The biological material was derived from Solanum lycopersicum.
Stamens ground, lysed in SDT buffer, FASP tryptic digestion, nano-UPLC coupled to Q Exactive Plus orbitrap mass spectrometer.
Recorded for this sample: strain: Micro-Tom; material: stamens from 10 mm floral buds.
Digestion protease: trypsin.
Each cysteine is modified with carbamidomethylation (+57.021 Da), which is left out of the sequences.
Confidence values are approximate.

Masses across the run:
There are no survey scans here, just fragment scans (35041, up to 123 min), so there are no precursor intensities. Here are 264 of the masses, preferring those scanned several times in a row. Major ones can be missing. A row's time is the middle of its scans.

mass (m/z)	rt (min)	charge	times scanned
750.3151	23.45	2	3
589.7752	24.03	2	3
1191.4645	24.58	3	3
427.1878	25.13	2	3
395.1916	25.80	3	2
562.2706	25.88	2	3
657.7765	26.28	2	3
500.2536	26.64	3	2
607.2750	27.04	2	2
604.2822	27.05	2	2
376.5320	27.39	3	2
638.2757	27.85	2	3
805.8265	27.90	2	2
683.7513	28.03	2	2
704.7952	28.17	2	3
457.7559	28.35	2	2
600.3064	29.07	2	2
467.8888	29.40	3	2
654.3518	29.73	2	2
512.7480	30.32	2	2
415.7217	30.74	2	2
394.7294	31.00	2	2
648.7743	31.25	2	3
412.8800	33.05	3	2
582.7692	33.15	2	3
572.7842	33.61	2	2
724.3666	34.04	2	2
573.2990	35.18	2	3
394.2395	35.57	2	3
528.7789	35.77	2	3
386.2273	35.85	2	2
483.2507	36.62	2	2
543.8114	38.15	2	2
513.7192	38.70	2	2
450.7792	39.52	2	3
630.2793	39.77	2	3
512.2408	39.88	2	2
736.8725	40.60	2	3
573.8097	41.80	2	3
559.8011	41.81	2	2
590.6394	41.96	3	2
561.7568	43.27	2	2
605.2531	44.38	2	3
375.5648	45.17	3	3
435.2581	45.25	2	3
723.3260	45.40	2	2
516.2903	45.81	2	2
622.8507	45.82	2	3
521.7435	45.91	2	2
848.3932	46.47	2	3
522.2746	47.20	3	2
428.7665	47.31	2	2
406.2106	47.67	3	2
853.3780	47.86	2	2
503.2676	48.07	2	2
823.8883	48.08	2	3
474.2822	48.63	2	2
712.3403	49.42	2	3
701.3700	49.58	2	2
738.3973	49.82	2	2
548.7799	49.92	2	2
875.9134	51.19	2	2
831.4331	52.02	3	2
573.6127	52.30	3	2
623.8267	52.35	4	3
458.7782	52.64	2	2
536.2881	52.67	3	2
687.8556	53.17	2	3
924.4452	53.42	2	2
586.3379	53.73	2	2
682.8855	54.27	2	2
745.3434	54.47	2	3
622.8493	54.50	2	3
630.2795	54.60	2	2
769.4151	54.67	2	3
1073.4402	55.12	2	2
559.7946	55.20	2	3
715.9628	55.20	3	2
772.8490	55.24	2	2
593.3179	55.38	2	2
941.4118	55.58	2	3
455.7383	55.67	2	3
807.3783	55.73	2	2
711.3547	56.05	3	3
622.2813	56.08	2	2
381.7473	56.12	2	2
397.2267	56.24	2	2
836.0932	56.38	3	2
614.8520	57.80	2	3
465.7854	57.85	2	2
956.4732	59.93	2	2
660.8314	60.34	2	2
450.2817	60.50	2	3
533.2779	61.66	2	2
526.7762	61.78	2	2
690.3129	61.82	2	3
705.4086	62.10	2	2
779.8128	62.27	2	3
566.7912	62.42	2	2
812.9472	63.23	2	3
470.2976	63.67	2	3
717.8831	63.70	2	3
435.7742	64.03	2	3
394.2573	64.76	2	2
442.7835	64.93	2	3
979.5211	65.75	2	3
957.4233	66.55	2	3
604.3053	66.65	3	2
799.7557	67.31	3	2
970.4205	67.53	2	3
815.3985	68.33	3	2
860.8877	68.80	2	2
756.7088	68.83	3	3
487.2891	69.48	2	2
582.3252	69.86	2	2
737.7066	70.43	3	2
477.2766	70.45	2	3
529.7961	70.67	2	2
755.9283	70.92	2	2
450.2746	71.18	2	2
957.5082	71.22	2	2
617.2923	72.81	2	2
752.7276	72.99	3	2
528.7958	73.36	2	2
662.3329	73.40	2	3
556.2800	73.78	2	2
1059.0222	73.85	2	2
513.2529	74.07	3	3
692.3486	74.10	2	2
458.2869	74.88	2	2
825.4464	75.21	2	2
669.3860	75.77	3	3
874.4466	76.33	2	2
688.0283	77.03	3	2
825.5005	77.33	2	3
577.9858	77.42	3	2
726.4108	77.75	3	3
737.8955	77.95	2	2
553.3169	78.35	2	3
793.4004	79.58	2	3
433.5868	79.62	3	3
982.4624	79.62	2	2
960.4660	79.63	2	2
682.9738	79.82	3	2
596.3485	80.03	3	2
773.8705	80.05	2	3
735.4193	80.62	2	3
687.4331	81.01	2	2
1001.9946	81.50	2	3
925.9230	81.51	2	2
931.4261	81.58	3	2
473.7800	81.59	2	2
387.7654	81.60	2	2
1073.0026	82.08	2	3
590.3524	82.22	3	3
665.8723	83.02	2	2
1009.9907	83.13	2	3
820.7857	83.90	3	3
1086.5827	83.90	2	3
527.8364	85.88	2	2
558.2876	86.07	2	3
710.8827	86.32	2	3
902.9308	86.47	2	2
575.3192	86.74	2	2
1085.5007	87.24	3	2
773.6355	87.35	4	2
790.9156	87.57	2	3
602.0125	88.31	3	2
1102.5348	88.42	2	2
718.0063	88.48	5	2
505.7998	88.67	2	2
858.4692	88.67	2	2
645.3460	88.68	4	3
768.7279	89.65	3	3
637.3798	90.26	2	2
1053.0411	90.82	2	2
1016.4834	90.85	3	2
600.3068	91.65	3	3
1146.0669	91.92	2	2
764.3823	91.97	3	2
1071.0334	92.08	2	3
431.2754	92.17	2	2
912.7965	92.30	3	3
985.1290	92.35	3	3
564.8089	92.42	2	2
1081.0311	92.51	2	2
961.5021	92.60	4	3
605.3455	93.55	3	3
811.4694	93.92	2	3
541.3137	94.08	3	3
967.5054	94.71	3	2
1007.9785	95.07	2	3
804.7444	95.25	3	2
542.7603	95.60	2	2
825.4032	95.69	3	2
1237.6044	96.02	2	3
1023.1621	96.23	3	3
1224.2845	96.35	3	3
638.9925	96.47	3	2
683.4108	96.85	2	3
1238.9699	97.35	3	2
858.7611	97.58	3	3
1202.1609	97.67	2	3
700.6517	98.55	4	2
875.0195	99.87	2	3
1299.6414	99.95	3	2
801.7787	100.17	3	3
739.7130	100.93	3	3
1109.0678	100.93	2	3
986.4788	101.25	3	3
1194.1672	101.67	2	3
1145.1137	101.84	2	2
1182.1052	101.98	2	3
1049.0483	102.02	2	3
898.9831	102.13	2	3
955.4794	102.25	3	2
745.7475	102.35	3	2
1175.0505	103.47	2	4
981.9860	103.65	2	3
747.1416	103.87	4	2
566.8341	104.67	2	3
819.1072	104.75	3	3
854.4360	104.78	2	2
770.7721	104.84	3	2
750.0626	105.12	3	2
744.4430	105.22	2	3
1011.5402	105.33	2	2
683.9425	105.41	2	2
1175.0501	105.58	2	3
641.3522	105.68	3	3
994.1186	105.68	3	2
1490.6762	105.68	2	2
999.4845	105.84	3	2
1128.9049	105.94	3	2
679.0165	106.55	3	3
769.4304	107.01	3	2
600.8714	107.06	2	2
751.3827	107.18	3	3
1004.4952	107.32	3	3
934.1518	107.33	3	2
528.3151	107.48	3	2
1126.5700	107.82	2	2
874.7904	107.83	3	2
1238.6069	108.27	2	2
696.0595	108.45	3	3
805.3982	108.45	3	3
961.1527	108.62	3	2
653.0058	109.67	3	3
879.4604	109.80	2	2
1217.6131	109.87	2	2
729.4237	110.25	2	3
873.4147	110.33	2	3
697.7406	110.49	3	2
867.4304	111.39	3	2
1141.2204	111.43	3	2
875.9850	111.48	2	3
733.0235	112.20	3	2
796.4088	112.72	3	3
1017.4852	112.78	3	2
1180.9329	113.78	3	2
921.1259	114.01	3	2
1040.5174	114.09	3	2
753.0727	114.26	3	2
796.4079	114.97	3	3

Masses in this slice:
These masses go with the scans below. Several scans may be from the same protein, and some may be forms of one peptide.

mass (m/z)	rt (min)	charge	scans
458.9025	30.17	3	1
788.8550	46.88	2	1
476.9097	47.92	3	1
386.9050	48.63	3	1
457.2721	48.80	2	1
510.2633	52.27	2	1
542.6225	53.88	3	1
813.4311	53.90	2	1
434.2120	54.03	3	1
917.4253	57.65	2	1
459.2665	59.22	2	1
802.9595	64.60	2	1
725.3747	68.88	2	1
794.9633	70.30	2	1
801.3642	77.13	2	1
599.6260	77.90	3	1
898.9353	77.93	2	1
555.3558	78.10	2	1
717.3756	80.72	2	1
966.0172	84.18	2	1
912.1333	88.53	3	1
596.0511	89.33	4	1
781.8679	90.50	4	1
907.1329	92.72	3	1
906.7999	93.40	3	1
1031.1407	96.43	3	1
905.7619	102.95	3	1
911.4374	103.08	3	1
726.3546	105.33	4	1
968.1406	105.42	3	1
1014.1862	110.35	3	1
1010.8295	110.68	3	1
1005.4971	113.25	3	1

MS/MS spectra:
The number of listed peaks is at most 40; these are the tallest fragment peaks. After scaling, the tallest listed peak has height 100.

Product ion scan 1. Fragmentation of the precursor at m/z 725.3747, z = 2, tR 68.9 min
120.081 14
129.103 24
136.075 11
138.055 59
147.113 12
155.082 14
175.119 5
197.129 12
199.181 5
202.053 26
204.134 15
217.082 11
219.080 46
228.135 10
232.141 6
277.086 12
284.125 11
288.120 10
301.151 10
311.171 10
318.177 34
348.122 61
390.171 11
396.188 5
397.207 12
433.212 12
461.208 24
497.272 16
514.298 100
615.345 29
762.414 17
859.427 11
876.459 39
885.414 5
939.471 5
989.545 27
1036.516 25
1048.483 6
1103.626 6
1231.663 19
Sequences that fit:
* AM[Oxidation]ELLNFTPVNGK | 0.99
Annotation:
ion	m/z
y1	147.11
y2	204.13
y3	318.18
y5	514.30
y6	615.35
y7	762.41
y8	876.46
y9	989.55
y11	1231.66
b2	219.08
b3	348.12
b4	461.21
y1-H2O	129.10
y3-NH3	301.15
y5-NH3	497.27
y8-NH3	859.43
b2-CH4SO	155.08
b3-CH4SO	284.13
b4-CH4SO	397.21
a4	433.21
internal PV	197.13
internal LN	228.14
internal M[Oxidation]E	277.09
internal PVN	311.17
internal M[Oxidation]EL	390.17
immonium F	120.08

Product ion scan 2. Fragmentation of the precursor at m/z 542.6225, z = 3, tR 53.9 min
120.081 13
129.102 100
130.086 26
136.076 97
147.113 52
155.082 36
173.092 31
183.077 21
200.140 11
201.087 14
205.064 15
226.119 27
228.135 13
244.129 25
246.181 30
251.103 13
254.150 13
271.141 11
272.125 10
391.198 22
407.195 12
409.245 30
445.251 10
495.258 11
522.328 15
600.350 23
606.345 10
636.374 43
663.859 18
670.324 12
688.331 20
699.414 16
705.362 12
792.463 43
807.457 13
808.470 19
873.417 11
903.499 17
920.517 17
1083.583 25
Sequences that fit:
* EAVDKYQGVNLYVK | 0.99
Annotation:
ion	m/z
y1	147.11
y2	246.18
y3	409.25
y4	522.33
y5	636.37
y7	792.46
y8	920.52
y9	1083.58
y10++	606.35
y11++	663.86
b2	201.09
y1-H2O	129.10
y1-NH3	130.09
y8-NH3	903.50
b2-H2O	183.08
b6-H2O	688.33
b8-H2O	873.42
a2	173.09
internal NL-CO	200.14
internal NL	228.14
internal DK	244.13
internal GVN	271.14
internal NLY	391.20
internal DKY	407.20
immonium Y	136.08

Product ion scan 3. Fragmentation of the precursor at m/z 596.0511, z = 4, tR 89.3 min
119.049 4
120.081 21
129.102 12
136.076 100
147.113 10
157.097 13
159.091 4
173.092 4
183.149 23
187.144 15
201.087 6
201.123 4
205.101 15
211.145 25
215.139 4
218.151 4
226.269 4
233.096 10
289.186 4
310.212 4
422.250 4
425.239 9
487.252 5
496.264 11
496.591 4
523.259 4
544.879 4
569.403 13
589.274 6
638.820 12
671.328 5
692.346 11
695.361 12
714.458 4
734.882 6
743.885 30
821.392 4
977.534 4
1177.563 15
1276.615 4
Sequences that fit:
* TMLGESLYPLVDQLEHEHAAK | 0.99
Annotation:
ion	m/z
y1	147.11
y2	218.15
y3	289.19
y6	692.35
y7	821.39
y10	1177.56
y10++	589.27
y11	1276.62
y11++	638.82
y12++	695.36
y13++	743.89
y13+++	496.26
b2	233.10
y1-H2O	129.10
y2-NH3	201.12
y9-NH3++	523.26
y13-H2O++	734.88
a2	205.10
internal PL-CO	183.15
internal PL	211.15
internal PLV	310.21
internal PLVD	425.24
immonium Y	136.08

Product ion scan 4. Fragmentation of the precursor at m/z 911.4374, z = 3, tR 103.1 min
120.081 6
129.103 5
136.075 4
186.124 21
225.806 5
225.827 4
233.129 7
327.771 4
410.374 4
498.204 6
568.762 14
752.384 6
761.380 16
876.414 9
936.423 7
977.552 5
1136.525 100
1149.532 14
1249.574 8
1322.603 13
Sequences that fit:
* NVPDGPMPGVAGGM[Oxidation]LSVPYDMGGMLPR with an M+1 precursor | 0.30
* NVPDGPM[Oxidation]PGVAGGMLSVPYDMGGMLPR with an M+1 precursor | 0.25
Annotation under the best match:
ion	m/z
y7	761.38
y8	876.41
y10	1136.53
y10++	568.76
y12	1322.60
b13	1149.53
a2	186.12
internal PDGPM	498.20
immonium Y	136.08

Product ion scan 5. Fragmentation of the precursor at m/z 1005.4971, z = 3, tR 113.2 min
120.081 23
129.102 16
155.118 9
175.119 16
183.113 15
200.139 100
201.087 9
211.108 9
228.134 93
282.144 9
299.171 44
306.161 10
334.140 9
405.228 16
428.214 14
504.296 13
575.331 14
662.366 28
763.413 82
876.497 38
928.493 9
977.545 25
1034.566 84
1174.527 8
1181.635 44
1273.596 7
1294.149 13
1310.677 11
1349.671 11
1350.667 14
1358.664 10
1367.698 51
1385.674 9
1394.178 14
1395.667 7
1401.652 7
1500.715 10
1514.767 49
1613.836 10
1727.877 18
Sequences that fit:
* NLAESATDDELKNVFGEFGTITSAVVMR | 0.99
Annotation:
ion	m/z
y1	175.12
y2	306.16
y3	405.23
y4	504.30
y5	575.33
y6	662.37
y7	763.41
y8	876.50
y9	977.55
y10	1034.57
y11	1181.64
y12	1310.68
y13	1367.70
y14	1514.77
y15	1613.84
y16	1727.88
y17++	928.49
y24++	1294.15
y25++	1358.66
y26++	1394.18
b2	228.13
b3	299.17
b4	428.21
b13	1401.65
b14	1500.72
y13-NH3	1350.67
y26-NH3++	1385.67
b2-NH3	211.11
b3-NH3	282.14
a2	200.14
internal AE	201.09
internal FGE	334.14
immonium F	120.08

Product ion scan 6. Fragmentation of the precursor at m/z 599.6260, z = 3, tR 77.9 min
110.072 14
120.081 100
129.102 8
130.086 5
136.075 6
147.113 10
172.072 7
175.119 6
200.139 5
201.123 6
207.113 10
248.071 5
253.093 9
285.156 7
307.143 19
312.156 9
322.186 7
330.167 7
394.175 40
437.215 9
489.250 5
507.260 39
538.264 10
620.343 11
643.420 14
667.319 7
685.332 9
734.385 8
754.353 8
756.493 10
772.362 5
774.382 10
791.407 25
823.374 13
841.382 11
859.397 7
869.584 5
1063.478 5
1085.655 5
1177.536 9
Sequences that fit:
* ALHDTFSSFGNILSCK | 0.99
Annotation:
ion	m/z
y1	147.11
y2	307.14
y3	394.18
y4	507.26
y5	620.34
y6	734.39
y7	791.41
b3	322.19
b4	437.22
b5	538.26
b6	685.33
b7	772.36
b8	859.40
b10	1063.48
b11	1177.54
y1-H2O	129.10
y1-NH3	130.09
y4-H2O	489.25
y7-NH3	774.38
b6-H2O	667.32
b7-H2O	754.35
b8-H2O	841.38
internal GN	172.07
internal SC	248.07
internal HD	253.09
internal GNI	285.16
immonium H	110.07
immonium F	120.08
Likely interfering peptide: LSELLGIQVVK, 2+, precursor 599.87. Ions: b2 201.12, b3 330.17, y7 756.49, y8 869.58, y10 1085.66

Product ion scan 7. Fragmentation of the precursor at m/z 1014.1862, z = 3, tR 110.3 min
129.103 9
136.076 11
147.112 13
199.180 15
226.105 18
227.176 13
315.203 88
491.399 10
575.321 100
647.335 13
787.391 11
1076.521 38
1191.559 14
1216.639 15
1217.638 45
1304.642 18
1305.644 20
Sequences that fit:
* LIYTSSPSVVFDGVTGILDGDESLPYPAK | 0.90
Annotation:
ion	m/z
y1	147.11
y3	315.20
y5	575.32
y10	1076.52
y11	1191.56
y12	1304.64
b2	227.18
y1-H2O	129.10
b6-H2O	647.34
a2	199.18
immonium Y	136.08
y12 isotope	1305.64

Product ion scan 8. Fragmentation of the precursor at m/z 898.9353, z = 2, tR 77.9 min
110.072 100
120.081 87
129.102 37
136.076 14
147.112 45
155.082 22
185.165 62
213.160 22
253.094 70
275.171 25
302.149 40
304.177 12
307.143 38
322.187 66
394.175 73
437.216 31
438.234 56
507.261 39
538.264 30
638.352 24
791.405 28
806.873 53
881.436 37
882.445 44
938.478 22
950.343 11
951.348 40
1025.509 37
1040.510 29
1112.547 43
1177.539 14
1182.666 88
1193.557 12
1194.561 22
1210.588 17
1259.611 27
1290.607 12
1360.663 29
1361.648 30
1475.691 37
Same neutral mass as scan 6, at another charge and at about the same time. The peaks in common include scan 6's b4, b5, b11, y1, y2, y3, y4 and y7.
Sequences that fit:
* ALHDTFSSFGNILSCK | 0.99
Annotation:
ion	m/z
y1	147.11
y2	307.14
y3	394.18
y4	507.26
y7	791.41
y8	938.48
y9	1025.51
y10	1112.55
y11	1259.61
y12	1360.66
y13	1475.69
y14++	806.87
b3	322.19
b4	437.22
b5	538.26
b11	1177.54
b12	1290.61
y1-H2O	129.10
b3-H2O	304.18
internal HD	253.09
immonium H	110.07
immonium F	120.08
Likely interfering peptide: VIPGFMCQGGDFTAGNGTGGESIYGAK, 3+, precursor 897.74. Ions: b2 213.16, y3 275.17, y4 438.23, y6 638.35, y9 881.44

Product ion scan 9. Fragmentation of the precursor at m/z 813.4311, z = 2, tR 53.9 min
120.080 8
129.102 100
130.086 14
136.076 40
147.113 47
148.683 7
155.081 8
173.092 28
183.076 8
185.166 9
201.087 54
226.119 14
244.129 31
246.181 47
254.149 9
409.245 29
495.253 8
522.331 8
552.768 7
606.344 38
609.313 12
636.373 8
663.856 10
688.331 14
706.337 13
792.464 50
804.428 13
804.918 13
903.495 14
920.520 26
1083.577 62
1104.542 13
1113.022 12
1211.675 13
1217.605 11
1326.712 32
Same neutral mass as scan 2, in a different charge state and at about the same time. The peaks in common include that scan's y3, y4, y5, y7, y8, y9, y10++ and y11++.
Sequences that fit:
* EAVDKYQGVNLYVK | 0.99
Annotation:
ion	m/z
y1	147.11
y2	246.18
y3	409.25
y4	522.33
y5	636.37
y7	792.46
y8	920.52
y9	1083.58
y10	1211.68
y10++	606.34
y11	1326.71
y11++	663.86
b2	201.09
b6	706.34
b10	1104.54
b10++	552.77
b11	1217.61
b11++	609.31
y1-H2O	129.10
y1-NH3	130.09
y8-NH3	903.50
b2-H2O	183.08
b6-H2O	688.33
a2	173.09
precursor-H2O++	804.43
precursor-NH3++	804.92
internal DK	244.13
immonium Y	136.08

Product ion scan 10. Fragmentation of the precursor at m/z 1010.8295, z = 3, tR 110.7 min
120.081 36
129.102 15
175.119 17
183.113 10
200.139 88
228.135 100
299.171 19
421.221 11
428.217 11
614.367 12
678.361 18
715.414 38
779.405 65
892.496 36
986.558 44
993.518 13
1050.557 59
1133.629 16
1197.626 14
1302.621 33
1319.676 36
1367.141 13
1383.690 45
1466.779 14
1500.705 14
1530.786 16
Relative to scan 5, this peptide measures about 16.00 Da heavier. The peaks in common include that scan's b2, b3, b4, b14 and y1. Shifted by that mass: that scan's y3 to 421.22, y6 to 678.36, y7 to 779.41, y8 to 892.50, y10 to 1050.56.
Sequences that fit:
* NLAESATDDELKNVFGEFGTITSAVVM[Oxidation]R | 0.90
Annotation:
ion	m/z
y1	175.12
y3	421.22
y6	678.36
y7	779.41
y8	892.50
y10	1050.56
y11	1197.63
y13	1383.69
y14	1530.79
b2	228.14
b3	299.17
b4	428.22
b14	1500.71
y7-CH4SO	715.41
y10-CH4SO	986.56
y11-CH4SO	1133.63
a2	200.14
immonium F	120.08

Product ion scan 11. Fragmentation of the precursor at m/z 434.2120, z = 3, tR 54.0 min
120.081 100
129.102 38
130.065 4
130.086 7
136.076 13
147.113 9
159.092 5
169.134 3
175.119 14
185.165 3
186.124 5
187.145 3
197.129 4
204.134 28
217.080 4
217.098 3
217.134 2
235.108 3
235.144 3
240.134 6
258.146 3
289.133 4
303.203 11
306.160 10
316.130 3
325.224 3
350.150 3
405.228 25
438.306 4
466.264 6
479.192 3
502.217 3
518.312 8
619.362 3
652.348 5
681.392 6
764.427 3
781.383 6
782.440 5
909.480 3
Sequences that fit:
* FDEKEWYVGK | 0.99
Annotation:
ion	m/z
y1	147.11
y2	204.13
y3	303.20
y4	466.26
y5	652.35
y6	781.38
y7	909.48
y1-H2O	129.10
y1-NH3	130.09
y2-H2O	186.12
a2	235.11
internal EK-H2O	240.13
internal EK	258.15
internal EW	316.13
internal WY	350.15
internal EWY	479.19
internal DEKE	502.22
immonium F	120.08
immonium Y	136.08
immonium W	159.09
Likely interfering peptide: KPVIAGDTLVMR, 3+, precursor 433.92. Ions: y1 175.12, y2 306.16, b3 325.22, y3 405.23, b4 438.31, y4 518.31, y5 619.36, b7 681.39, b8 782.44

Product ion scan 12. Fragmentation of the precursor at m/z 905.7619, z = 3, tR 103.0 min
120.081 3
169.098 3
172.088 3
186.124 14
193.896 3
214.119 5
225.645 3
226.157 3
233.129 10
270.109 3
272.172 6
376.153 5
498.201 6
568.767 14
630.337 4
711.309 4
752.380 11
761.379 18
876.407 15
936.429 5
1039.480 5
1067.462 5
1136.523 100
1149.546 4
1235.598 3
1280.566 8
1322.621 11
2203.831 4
Sequences that fit:
* NVPDGPMPGVAGGMLSVPYDMGGMLPR | 0.90
Annotation:
ion	m/z
y2	272.17
y6	630.34
y7	761.38
y8	876.41
y9	1039.48
y10	1136.52
y10++	568.77
y11	1235.60
y12	1322.62
b2	214.12
b7	711.31
b13	1149.55
b14	1280.57
a2	186.12
internal PDG	270.11
internal PYD	376.15
internal PDGPM	498.20

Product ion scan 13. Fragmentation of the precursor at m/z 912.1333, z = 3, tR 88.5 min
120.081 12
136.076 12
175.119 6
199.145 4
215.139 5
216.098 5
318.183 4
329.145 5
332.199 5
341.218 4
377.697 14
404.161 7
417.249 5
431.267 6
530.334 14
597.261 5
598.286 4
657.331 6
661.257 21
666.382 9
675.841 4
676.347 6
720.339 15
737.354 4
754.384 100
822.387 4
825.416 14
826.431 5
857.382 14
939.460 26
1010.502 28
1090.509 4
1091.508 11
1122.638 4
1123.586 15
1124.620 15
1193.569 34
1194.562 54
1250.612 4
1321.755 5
Sequences that fit:
* DAAAM[Oxidation]GQPVPISTLATALANAPPEQQR | 0.90
Annotation:
ion	m/z
y1	175.12
y5	657.33
y6	754.38
y6++	377.70
y7	825.42
y8	939.46
y9	1010.50
y10	1123.59
y24+++	826.43
b4	329.15
b7	661.26
b9	857.38
y6-NH3	737.35
b7-CH4SO	597.26
internal TL	215.14
internal AM[Oxidation]GQ	404.16

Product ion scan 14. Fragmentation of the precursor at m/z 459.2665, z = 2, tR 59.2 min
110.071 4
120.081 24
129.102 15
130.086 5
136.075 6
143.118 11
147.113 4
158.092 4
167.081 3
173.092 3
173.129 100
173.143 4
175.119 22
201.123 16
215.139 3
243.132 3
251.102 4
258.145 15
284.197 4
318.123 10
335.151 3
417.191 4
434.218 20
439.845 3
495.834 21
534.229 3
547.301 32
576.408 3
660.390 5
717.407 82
Sequences that fit:
* SLGLIVCR | 0.99
Annotation:
ion	m/z
y1	175.12
y2	335.15
y3	434.22
y4	547.30
y5	660.39
y6	717.41
b2	201.12
b3	258.15
y1-NH3	158.09
y2-NH3	318.12
y3-NH3	417.19
a2	173.13
internal LGL	284.20

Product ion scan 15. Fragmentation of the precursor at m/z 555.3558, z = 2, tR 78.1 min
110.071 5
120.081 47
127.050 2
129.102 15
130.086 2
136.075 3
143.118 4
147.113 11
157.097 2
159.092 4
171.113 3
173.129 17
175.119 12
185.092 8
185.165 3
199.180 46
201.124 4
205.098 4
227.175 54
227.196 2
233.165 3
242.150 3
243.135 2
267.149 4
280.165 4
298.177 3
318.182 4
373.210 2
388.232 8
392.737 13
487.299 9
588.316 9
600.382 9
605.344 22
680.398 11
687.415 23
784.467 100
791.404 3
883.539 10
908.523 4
Sequences that fit:
* LLVPSLVAAAR | 0.99
Annotation:
ion	m/z
y1	175.12
y4	388.23
y5	487.30
y6	600.38
y7	687.42
y8	784.47
y8++	392.74
y9	883.54
b2	227.18
a2	199.18
internal VA-CO	143.12
internal PS-CO	157.10
internal VA	171.11
internal SL-CO	173.13
internal PS	185.09
internal SL	201.12
internal VAA	242.15
internal PSL-H2O	280.17
internal PSL	298.18

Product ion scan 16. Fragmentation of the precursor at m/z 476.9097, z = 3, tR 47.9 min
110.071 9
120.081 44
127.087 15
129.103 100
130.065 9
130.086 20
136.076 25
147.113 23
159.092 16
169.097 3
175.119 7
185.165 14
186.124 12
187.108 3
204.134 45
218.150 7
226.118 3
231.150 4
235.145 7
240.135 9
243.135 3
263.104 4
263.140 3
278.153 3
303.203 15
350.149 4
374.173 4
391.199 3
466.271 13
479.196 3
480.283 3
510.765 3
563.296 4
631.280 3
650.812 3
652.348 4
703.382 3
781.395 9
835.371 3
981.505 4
Compared with scan 11, the neutral mass is about 128.09 Da heavier. The peaks in common include that scan's y1, y2, y3, y4, y5 and y6.
Sequences that fit:
* KFDEKEWYVGK | 0.99
Annotation:
ion	m/z
y1	147.11
y2	204.13
y3	303.20
y4	466.27
y5	652.35
y6	781.40
y10++	650.81
b3	391.20
y1-H2O	129.10
y1-NH3	130.09
y2-H2O	186.12
y2-NH3	187.11
y8-H2O++	510.77
b3-NH3	374.17
internal YV-CO	235.15
internal FD	263.10
internal YV	263.14
internal WY	350.15
internal EWY	479.20
immonium F	120.08
immonium Y	136.08
immonium W	159.09

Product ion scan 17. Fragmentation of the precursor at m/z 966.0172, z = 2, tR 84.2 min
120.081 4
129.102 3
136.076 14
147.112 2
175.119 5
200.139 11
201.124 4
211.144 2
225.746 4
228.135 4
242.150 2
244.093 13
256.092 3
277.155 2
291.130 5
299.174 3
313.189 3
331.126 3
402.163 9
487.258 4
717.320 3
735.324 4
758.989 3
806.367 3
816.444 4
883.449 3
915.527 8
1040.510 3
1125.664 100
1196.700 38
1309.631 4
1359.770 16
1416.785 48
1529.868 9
Sequences that fit:
* ASDQLGYAPIVTLQEGIR | 0.90
Annotation:
ion	m/z
y1	175.12
y8	915.53
y10	1125.66
y11	1196.70
y12	1359.77
y13	1416.79
y14	1529.87
b4	402.16
b8	806.37
b3-H2O	256.09
b7-H2O	717.32
internal VT	201.12
internal PI	211.14
internal QL	242.15
internal DQ	244.09
internal QLG	299.17
internal SDQ	331.13
immonium Y	136.08

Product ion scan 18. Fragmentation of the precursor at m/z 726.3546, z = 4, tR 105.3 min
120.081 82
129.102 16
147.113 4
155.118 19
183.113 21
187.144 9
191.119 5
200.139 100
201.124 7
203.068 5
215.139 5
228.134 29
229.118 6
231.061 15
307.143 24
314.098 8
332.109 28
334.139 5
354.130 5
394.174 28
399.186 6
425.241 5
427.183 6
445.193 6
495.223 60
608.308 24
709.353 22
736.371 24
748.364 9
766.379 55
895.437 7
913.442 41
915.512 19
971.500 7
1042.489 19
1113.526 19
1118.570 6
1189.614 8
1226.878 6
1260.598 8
Sequences that fit:
* NLDDTIDDEKLKELFAEFGTITSCK | 0.99
Annotation:
ion	m/z
y1	147.11
y2	307.14
y3	394.17
y4	495.22
y5	608.31
y6	709.35
y7	766.38
y8	913.44
y9	1042.49
y10	1113.53
y11	1260.60
b2	228.13
b15++	895.44
y1-H2O	129.10
y7-H2O	748.36
a2	200.14
internal TI-CO	187.14
internal LD-CO	201.12
internal TI	215.14
internal LD	229.12
internal DD	231.06
internal DDT-H2O	314.10
internal DDT	332.11
internal EFG	334.14
internal LDDT	445.19
immonium F	120.08

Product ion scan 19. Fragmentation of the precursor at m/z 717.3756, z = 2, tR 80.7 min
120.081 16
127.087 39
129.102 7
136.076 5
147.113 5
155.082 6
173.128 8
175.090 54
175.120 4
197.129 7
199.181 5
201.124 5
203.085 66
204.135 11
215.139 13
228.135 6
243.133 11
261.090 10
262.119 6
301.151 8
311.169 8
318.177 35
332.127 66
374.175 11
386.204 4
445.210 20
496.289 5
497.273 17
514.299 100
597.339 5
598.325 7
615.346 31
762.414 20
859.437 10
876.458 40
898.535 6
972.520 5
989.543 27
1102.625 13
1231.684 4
Compared with scan 1, the neutral mass is about 16.00 Da lighter. Shared peaks include that scan's y1, y2, y3, y5, y6, y7, y8 and y9. Shifted by that mass: scan 1's b2 to 203.09, b3 to 332.13, b4 to 445.21.
Sequences that fit:
* AMELLNFTPVNGK | 0.99
Annotation:
ion	m/z
y1	147.11
y2	204.14
y3	318.18
y5	514.30
y6	615.35
y7	762.41
y8	876.46
y9	989.54
y10	1102.63
b2	203.09
b3	332.13
b4	445.21
y1-H2O	129.10
y3-NH3	301.15
y5-NH3	497.27
y6-H2O	597.34
y6-NH3	598.33
y8-NH3	859.44
y9-NH3	972.52
a2	175.09
internal PV	197.13
internal EL-CO	215.14
internal LN	228.14
internal EL	243.13
internal ME	261.09
internal NF	262.12
internal PVN	311.17
internal MEL	374.18
immonium F	120.08

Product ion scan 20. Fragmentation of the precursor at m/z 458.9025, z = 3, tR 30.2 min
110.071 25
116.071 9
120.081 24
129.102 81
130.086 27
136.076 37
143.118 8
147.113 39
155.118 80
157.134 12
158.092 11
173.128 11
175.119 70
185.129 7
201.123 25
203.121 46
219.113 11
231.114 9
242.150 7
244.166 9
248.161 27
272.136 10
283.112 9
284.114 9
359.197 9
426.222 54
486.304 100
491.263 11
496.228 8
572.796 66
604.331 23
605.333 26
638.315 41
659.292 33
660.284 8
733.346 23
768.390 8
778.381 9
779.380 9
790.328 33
Sequences that fit:
* VMYSHRDPTLR | 0.90
Annotation:
ion	m/z
y1	175.12
y4	486.30
y8++	491.26
y9++	572.80
y10++	638.32
b2	231.11
y1-NH3	158.09
a2	203.12
internal SHRD	496.23
immonium H	110.07
immonium Y	136.08

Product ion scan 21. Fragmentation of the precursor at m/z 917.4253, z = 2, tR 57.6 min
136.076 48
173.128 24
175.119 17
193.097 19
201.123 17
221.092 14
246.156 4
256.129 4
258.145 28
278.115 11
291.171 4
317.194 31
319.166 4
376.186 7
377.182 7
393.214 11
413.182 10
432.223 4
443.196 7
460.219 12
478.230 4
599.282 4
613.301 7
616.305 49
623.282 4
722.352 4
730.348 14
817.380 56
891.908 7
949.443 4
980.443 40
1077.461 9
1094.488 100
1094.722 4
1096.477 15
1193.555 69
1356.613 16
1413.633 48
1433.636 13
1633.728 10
Sequences that fit:
* SLGYGYVNYSNPSDAAR | 0.99
Annotation:
ion	m/z
y1	175.12
y2	246.16
y3	317.19
y4	432.22
y6	616.31
y7	730.35
y8	817.38
y9	980.44
y10	1094.49
y11	1193.56
y12	1356.61
y13	1413.63
y15	1633.73
b2	201.12
b3	258.15
b5	478.23
y6-NH3	599.28
y10-NH3	1077.46
b5-H2O	460.22
b6-H2O	623.28
b7-H2O	722.35
a2	173.13
internal GY-CO	193.10
internal GY	221.09
internal NY	278.12
internal YVN	377.18
immonium Y	136.08

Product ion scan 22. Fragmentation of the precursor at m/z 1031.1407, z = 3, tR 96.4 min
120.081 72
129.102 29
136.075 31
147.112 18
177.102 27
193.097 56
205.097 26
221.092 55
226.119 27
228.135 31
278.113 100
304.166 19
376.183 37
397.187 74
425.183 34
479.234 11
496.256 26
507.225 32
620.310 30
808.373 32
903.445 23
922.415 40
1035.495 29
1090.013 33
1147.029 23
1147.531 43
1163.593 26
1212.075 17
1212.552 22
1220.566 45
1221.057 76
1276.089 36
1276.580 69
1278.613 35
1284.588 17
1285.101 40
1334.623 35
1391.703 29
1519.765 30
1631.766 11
Sequences that fit:
* GYGFVQFDNEESAQGAIDKLNGMLMNDK | 0.99
Annotation:
ion	m/z
y1	147.11
y3	376.18
y4	507.23
y5	620.31
y7	808.37
y8	922.42
y9	1035.50
y10	1163.59
y11	1278.61
y12	1391.70
y14	1519.77
y17++	903.45
y21++	1147.03
y22++	1220.57
y23++	1284.59
b2	221.09
b3	278.11
b4	425.18
y1-H2O	129.10
y23-NH3++	1276.09
a2	193.10
a4	397.19
internal GF-CO	177.10
internal GF	205.10
internal VQ	228.14
internal GFV	304.17
immonium F	120.08
immonium Y	136.08
y21++ isotope	1147.53
y22++ isotope	1221.06
y23-NH3++ isotope	1276.58

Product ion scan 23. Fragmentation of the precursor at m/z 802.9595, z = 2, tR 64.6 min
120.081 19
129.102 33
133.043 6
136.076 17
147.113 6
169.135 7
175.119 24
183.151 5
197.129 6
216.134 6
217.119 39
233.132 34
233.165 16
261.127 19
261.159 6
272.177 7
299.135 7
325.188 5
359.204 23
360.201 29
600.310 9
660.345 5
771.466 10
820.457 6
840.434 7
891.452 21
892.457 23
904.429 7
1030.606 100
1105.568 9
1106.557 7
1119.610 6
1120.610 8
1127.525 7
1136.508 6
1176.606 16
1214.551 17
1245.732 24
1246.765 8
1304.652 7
Sequences that fit:
* M[Oxidation]IVSKPLYVALAQR | 0.90
Annotation:
ion	m/z
y1	175.12
y9	1030.61
y11	1245.73
b2	261.13
b2-CH4SO	197.13
a2	233.13
internal SK	216.13
immonium Y	136.08

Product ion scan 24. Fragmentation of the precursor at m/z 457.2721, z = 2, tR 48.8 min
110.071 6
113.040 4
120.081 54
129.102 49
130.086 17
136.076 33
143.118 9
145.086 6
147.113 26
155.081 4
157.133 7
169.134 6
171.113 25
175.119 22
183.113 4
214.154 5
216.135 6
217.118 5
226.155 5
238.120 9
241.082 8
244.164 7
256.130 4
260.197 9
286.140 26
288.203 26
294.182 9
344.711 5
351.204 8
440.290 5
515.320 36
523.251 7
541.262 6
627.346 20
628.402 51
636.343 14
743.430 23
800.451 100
Sequences that fit:
* IGDLGPTIK | 0.99
Annotation:
ion	m/z
y1	147.11
y2	260.20
y5	515.32
y6	628.40
y7	743.43
y8	800.45
b2	171.11
b3	286.14
y1-H2O	129.10
y1-NH3	130.09
y4-H2O	440.29
a2	143.12
internal GP	155.08
internal GPT-H2O	238.12
internal GPT	256.13

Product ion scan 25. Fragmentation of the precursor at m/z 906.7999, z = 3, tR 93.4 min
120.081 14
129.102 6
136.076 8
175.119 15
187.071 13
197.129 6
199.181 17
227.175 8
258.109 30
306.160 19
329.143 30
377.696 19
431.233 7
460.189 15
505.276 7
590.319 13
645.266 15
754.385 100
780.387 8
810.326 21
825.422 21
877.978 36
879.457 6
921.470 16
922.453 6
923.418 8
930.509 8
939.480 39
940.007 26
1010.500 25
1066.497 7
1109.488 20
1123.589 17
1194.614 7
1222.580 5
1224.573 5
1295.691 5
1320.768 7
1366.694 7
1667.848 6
Against scan 13, the neutral mass is about 16.00 Da lighter. Shared peaks include that scan's b4, y1, y6, y6++, y7, y9 and y10. Moved by the same mass: that scan's b7 to 645.27.
Sequences that fit:
* DAAAMGQPVPISTLATALANAPPEQQR | 0.99
Annotation:
ion	m/z
y1	175.12
y3	431.23
y6	754.39
y6++	377.70
y7	825.42
y9	1010.50
y10	1123.59
y11	1194.61
y12	1295.69
y13	1366.69
y16	1667.85
b2	187.07
b3	258.11
b4	329.14
b5	460.19
b7	645.27
y8-NH3	922.45
y18-H2O++	930.51
b13-NH3	1222.58
internal PV	197.13

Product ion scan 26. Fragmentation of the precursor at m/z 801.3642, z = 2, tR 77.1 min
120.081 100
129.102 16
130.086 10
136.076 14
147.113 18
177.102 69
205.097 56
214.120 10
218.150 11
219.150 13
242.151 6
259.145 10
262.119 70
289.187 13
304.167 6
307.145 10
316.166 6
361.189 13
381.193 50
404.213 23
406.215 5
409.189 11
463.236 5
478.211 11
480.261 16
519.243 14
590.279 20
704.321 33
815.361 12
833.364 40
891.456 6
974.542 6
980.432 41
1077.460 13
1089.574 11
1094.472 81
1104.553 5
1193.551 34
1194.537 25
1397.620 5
Sequences that fit:
* GFGFVNFENADDAAK | 0.99
Annotation:
ion	m/z
y1	147.11
y2	218.15
y3	289.19
y4	404.21
y5	519.24
y6	590.28
y7	704.32
y8	833.36
y9	980.43
y10	1094.47
y11	1193.55
b2	205.10
b3	262.12
b4	409.19
y1-H2O	129.10
y1-NH3	130.09
y8-H2O	815.36
a2	177.10
a4	381.19
internal VN	214.12
internal GFV	304.17
internal FVN	361.19
immonium F	120.08

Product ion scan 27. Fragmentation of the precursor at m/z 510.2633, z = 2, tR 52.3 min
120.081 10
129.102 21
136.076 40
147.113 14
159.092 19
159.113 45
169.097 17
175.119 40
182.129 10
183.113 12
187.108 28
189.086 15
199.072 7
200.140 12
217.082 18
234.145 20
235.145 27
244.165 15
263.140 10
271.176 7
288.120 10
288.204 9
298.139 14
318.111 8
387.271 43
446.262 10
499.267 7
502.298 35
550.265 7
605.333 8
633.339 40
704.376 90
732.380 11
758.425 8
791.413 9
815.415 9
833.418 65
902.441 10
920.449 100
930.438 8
Sequences that fit:
* VSEAMDVLR | 0.99
Annotation:
ion	m/z
y1	175.12
y2	288.20
y3	387.27
y4	502.30
y5	633.34
y6	704.38
y7	833.42
y8	920.45
b2	187.11
y2-NH3	271.18
y7-H2O	815.42
y8-H2O	902.44
b2-H2O	169.10
b3-H2O	298.14
a2	159.11
internal SE-CO	189.09
internal SE-H2O	199.07
internal SE	217.08
internal SEA	288.12
internal AMD	318.11

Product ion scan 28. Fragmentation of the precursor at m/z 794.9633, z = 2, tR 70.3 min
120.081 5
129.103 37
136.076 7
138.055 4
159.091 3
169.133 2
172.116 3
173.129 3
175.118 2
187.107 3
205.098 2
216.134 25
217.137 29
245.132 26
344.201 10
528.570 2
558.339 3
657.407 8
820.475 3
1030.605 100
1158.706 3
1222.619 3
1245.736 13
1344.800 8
Against scan 23, the neutral mass is about 15.99 Da lighter. The peaks in common include that scan's y1, y9 and y11. Moved by the same mass: scan 23's b2 to 245.13.
Sequences that fit:
* MIVSKPLYVALAQR | 0.99
Annotation:
ion	m/z
y1	175.12
y5	558.34
y6	657.41
y7	820.48
y9	1030.61
y10	1158.71
y11	1245.74
y12	1344.80
b2	245.13
b3	344.20
a2	217.14
internal VS	187.11
internal SK	216.13
immonium Y	136.08

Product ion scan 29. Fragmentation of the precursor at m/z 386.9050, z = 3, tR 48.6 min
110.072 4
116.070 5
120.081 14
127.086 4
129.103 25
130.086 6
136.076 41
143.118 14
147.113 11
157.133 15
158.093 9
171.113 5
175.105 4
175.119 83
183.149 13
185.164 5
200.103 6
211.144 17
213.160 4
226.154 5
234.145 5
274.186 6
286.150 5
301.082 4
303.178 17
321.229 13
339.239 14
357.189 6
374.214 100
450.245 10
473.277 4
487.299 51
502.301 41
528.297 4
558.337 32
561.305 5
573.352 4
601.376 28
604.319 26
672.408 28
Sequences that fit:
* KPLYVAIAQR | 0.50
* KPLYVALAQR | 0.50
Annotation under the best match:
ion	m/z
y1	175.12
y2	303.18
y3	374.21
y4	487.30
y5	558.34
b2	226.15
b3	339.24
b4	502.30
b5	601.38
b6	672.41
y1-NH3	158.09
y2-NH3	286.15
y3-NH3	357.19
b3-H2O	321.23
internal VA-CO	143.12
internal VA	171.11
internal PL-CO	183.15
internal AQ	200.10
internal PL	211.14
internal PLYV	473.28
immonium Y	136.08

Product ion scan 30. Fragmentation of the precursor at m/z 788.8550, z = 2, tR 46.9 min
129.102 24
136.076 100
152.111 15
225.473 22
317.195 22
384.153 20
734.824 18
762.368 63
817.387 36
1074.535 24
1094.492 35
Relative to scan 21, the neutral mass is about 257.14 Da lighter. The peaks in common include scan 21's y3, y8 and y10.
Sequences that fit:
* YGYVNYSNPSDAAR | 0.90
Annotation:
ion	m/z
y3	317.20
y8	817.39
y10	1094.49
b3	384.15
immonium Y	136.08

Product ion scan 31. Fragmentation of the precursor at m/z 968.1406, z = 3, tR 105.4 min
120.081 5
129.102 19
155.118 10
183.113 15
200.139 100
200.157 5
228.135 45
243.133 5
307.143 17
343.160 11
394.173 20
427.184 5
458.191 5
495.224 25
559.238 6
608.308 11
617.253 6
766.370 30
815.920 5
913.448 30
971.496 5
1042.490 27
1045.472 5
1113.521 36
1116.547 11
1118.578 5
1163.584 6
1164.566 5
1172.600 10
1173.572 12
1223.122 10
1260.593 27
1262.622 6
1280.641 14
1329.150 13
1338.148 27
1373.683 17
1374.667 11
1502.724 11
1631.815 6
The same neutral mass as scan 18, in a different charge state and at about the same time. Recurring here: scan 18's y3, y4, y5, y7, y8, y9, y10 and y11.
Sequences that fit:
* NLDDTIDDEKLKELFAEFGTITSCK | 0.99
Annotation:
ion	m/z
y2	307.14
y3	394.17
y4	495.22
y5	608.31
y7	766.37
y8	913.45
y9	1042.49
y10	1113.52
y11	1260.59
y12	1373.68
y13	1502.72
y14++	815.92
y20++	1172.60
y21++	1223.12
y22++	1280.64
y23++	1338.15
b2	228.14
b3	343.16
b4	458.19
b5	559.24
y1-H2O	129.10
y20-H2O++	1163.58
y23-H2O++	1329.15
a2	200.14
internal EL	243.13
immonium F	120.08

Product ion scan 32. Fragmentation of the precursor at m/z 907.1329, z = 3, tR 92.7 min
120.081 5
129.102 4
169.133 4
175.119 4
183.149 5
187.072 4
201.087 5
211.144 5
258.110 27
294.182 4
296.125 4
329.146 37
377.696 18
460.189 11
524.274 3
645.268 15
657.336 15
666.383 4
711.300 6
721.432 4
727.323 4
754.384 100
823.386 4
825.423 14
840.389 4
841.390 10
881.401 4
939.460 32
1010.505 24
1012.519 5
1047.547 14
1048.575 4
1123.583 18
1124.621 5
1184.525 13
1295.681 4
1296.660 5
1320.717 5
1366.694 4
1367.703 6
Sequences that fit:
* DAAAMGQPVPISTLATALANAPPEQQR with an M+1 precursor | 0.99
Annotation:
ion	m/z
y1	175.12
y5	657.34
y6	754.38
y6++	377.70
y7	825.42
y8	939.46
y9	1010.51
y10	1123.58
y12	1295.68
y13	1366.69
b2	187.07
b3	258.11
b4	329.15
b5	460.19
b7	645.27
b9	841.39
b9-H2O	823.39
internal PI-CO	183.15
internal PI	211.14
internal PVP	294.18
y13 isotope	1367.70

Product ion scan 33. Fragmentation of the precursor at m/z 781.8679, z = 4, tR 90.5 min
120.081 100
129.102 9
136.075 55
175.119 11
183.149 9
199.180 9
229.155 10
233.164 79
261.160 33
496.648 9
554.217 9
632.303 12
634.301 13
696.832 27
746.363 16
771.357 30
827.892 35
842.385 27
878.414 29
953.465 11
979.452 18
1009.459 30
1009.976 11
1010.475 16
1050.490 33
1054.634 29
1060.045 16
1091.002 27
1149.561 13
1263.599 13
Sequences that fit:
* FIIGDGNNLYDFTYVENVAHAHVCAER | 0.99
Annotation:
ion	m/z
y1	175.12
y5	634.30
y6	771.36
y7	842.39
y8	979.45
y9	1050.49
y10	1149.56
y11	1263.60
y11++	632.30
y12++	696.83
y13++	746.36
y14++	827.89
y15++	878.41
y17++	1009.46
y18++	1091.00
b2	261.16
a2	233.16
immonium F	120.08
immonium Y	136.08

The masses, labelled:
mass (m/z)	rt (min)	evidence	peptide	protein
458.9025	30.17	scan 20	VMYSHRDPTLR	Polyadenylate-binding protein (A0A3Q7JBV0)
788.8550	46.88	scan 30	YGYVNYSNPSDAAR	Polyadenylate-binding protein (A0A3Q7JBV0)
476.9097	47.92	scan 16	KFDEKEWYVGK	Polyadenylate-binding protein (A0A3Q7JBV0)
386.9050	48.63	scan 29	KPLYVAIAQR (I or L uncertain)	Polyadenylate-binding protein (A0A3Q7JBV0)
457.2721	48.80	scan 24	IGDLGPTIK	HSD2
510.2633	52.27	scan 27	VSEAMDVLR	Polyadenylate-binding protein (A0A3Q7JBV0)
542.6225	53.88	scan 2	EAVDKYQGVNLYVK	Polyadenylate-binding protein (A0A3Q7JBV0)
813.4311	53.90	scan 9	EAVDKYQGVNLYVK	Polyadenylate-binding protein (A0A3Q7JBV0)
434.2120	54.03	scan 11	FDEKEWYVGK	Polyadenylate-binding protein (A0A3Q7JBV0)
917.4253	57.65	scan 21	SLGYGYVNYSNPSDAAR	Polyadenylate-binding protein (A0A3Q7JBV0)
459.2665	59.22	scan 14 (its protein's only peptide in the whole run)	SLGLIVCR	Sm domain-containing protein (A0A3Q7ITI1) (rests on one peptide)
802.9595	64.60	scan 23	M[Oxidation]IVSKPLYVALAQR	Polyadenylate-binding protein (A0A3Q7JBV0)
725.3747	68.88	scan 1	AM[Oxidation]ELLNFTPVNGK	Polyadenylate-binding protein (A0A3Q7JBV0)
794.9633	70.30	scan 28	MIVSKPLYVALAQR	Polyadenylate-binding protein (A0A3Q7JBV0)
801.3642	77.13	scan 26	GFGFVNFENADDAAK	Polyadenylate-binding protein (A0A3Q7JBV0)
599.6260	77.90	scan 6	ALHDTFSSFGNILSCK	Polyadenylate-binding protein (A0A3Q7JBV0)
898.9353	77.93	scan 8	ALHDTFSSFGNILSCK	Polyadenylate-binding protein (A0A3Q7JBV0)
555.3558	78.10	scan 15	LLVPSLVAAAR	HSD2
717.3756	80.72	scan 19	AMELLNFTPVNGK	Polyadenylate-binding protein (A0A3Q7JBV0)
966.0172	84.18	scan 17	ASDQLGYAPIVTLQEGIR	HSD2
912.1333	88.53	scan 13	DAAAM[Oxidation]GQPVPISTLATALANAPPEQQR	Polyadenylate-binding protein (A0A3Q7JBV0)
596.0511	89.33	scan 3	TMLGESLYPLVDQLEHEHAAK	Polyadenylate-binding protein (A0A3Q7JBV0)
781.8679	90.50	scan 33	FIIGDGNNLYDFTYVENVAHAHVCAER	HSD2
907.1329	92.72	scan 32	DAAAMGQPVPISTLATALANAPPEQQR with an M+1 precursor	Polyadenylate-binding protein (A0A3Q7JBV0)
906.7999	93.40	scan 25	DAAAMGQPVPISTLATALANAPPEQQR	Polyadenylate-binding protein (A0A3Q7JBV0)
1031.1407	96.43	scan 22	GYGFVQFDNEESAQGAIDKLNGMLMNDK	Polyadenylate-binding protein (A0A3Q7JBV0)
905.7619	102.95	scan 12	NVPDGPMPGVAGGMLSVPYDMGGMLPR	Polyadenylate-binding protein (A0A3Q7JBV0)
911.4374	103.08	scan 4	NVPDGPMPGVAGGM[Oxidation]LSVPYDMGGMLPR with an M+1 precursor (only a guess)	Polyadenylate-binding protein (A0A3Q7JBV0), if the peptide is right
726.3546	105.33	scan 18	NLDDTIDDEKLKELFAEFGTITSCK	Polyadenylate-binding protein (A0A3Q7JBV0)
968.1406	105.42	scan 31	NLDDTIDDEKLKELFAEFGTITSCK	Polyadenylate-binding protein (A0A3Q7JBV0)
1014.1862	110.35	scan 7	LIYTSSPSVVFDGVTGILDGDESLPYPAK	HSD2
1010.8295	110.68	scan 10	NLAESATDDELKNVFGEFGTITSAVVM[Oxidation]R	Polyadenylate-binding protein (A0A3Q7JBV0)
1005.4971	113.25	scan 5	NLAESATDDELKNVFGEFGTITSAVVMR	Polyadenylate-binding protein (A0A3Q7JBV0)

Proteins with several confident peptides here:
- Scans 1, 2, 3, 5, 6, 8, 9, 10, 11, 12, 13, 16, 18, 19, 20, 21, 22, 23, 25, 26, 27, 28, 29, 30, 31 and 32: 18 peptides of Polyadenylate-binding protein (LOC101261596, A0A3Q7JBV0). These scans cover residues 85-114, 118-128, 148-163, 174-201, 230-257, 265-279, 288-298, 319-357, 391-404, 533-607 and 634-642 of its 666 residues. Scan 4 may belong here too.
- Scans 7, 15, 17, 24 and 33: 5 peptides of 3beta-hydroxysteroid-dehydrogenase/decarboxylase (HSD2, A0A3Q7F6G4). These scans cover residues 34-42, 123-151, 193-203, 209-235 and 330-347 of its 419 residues.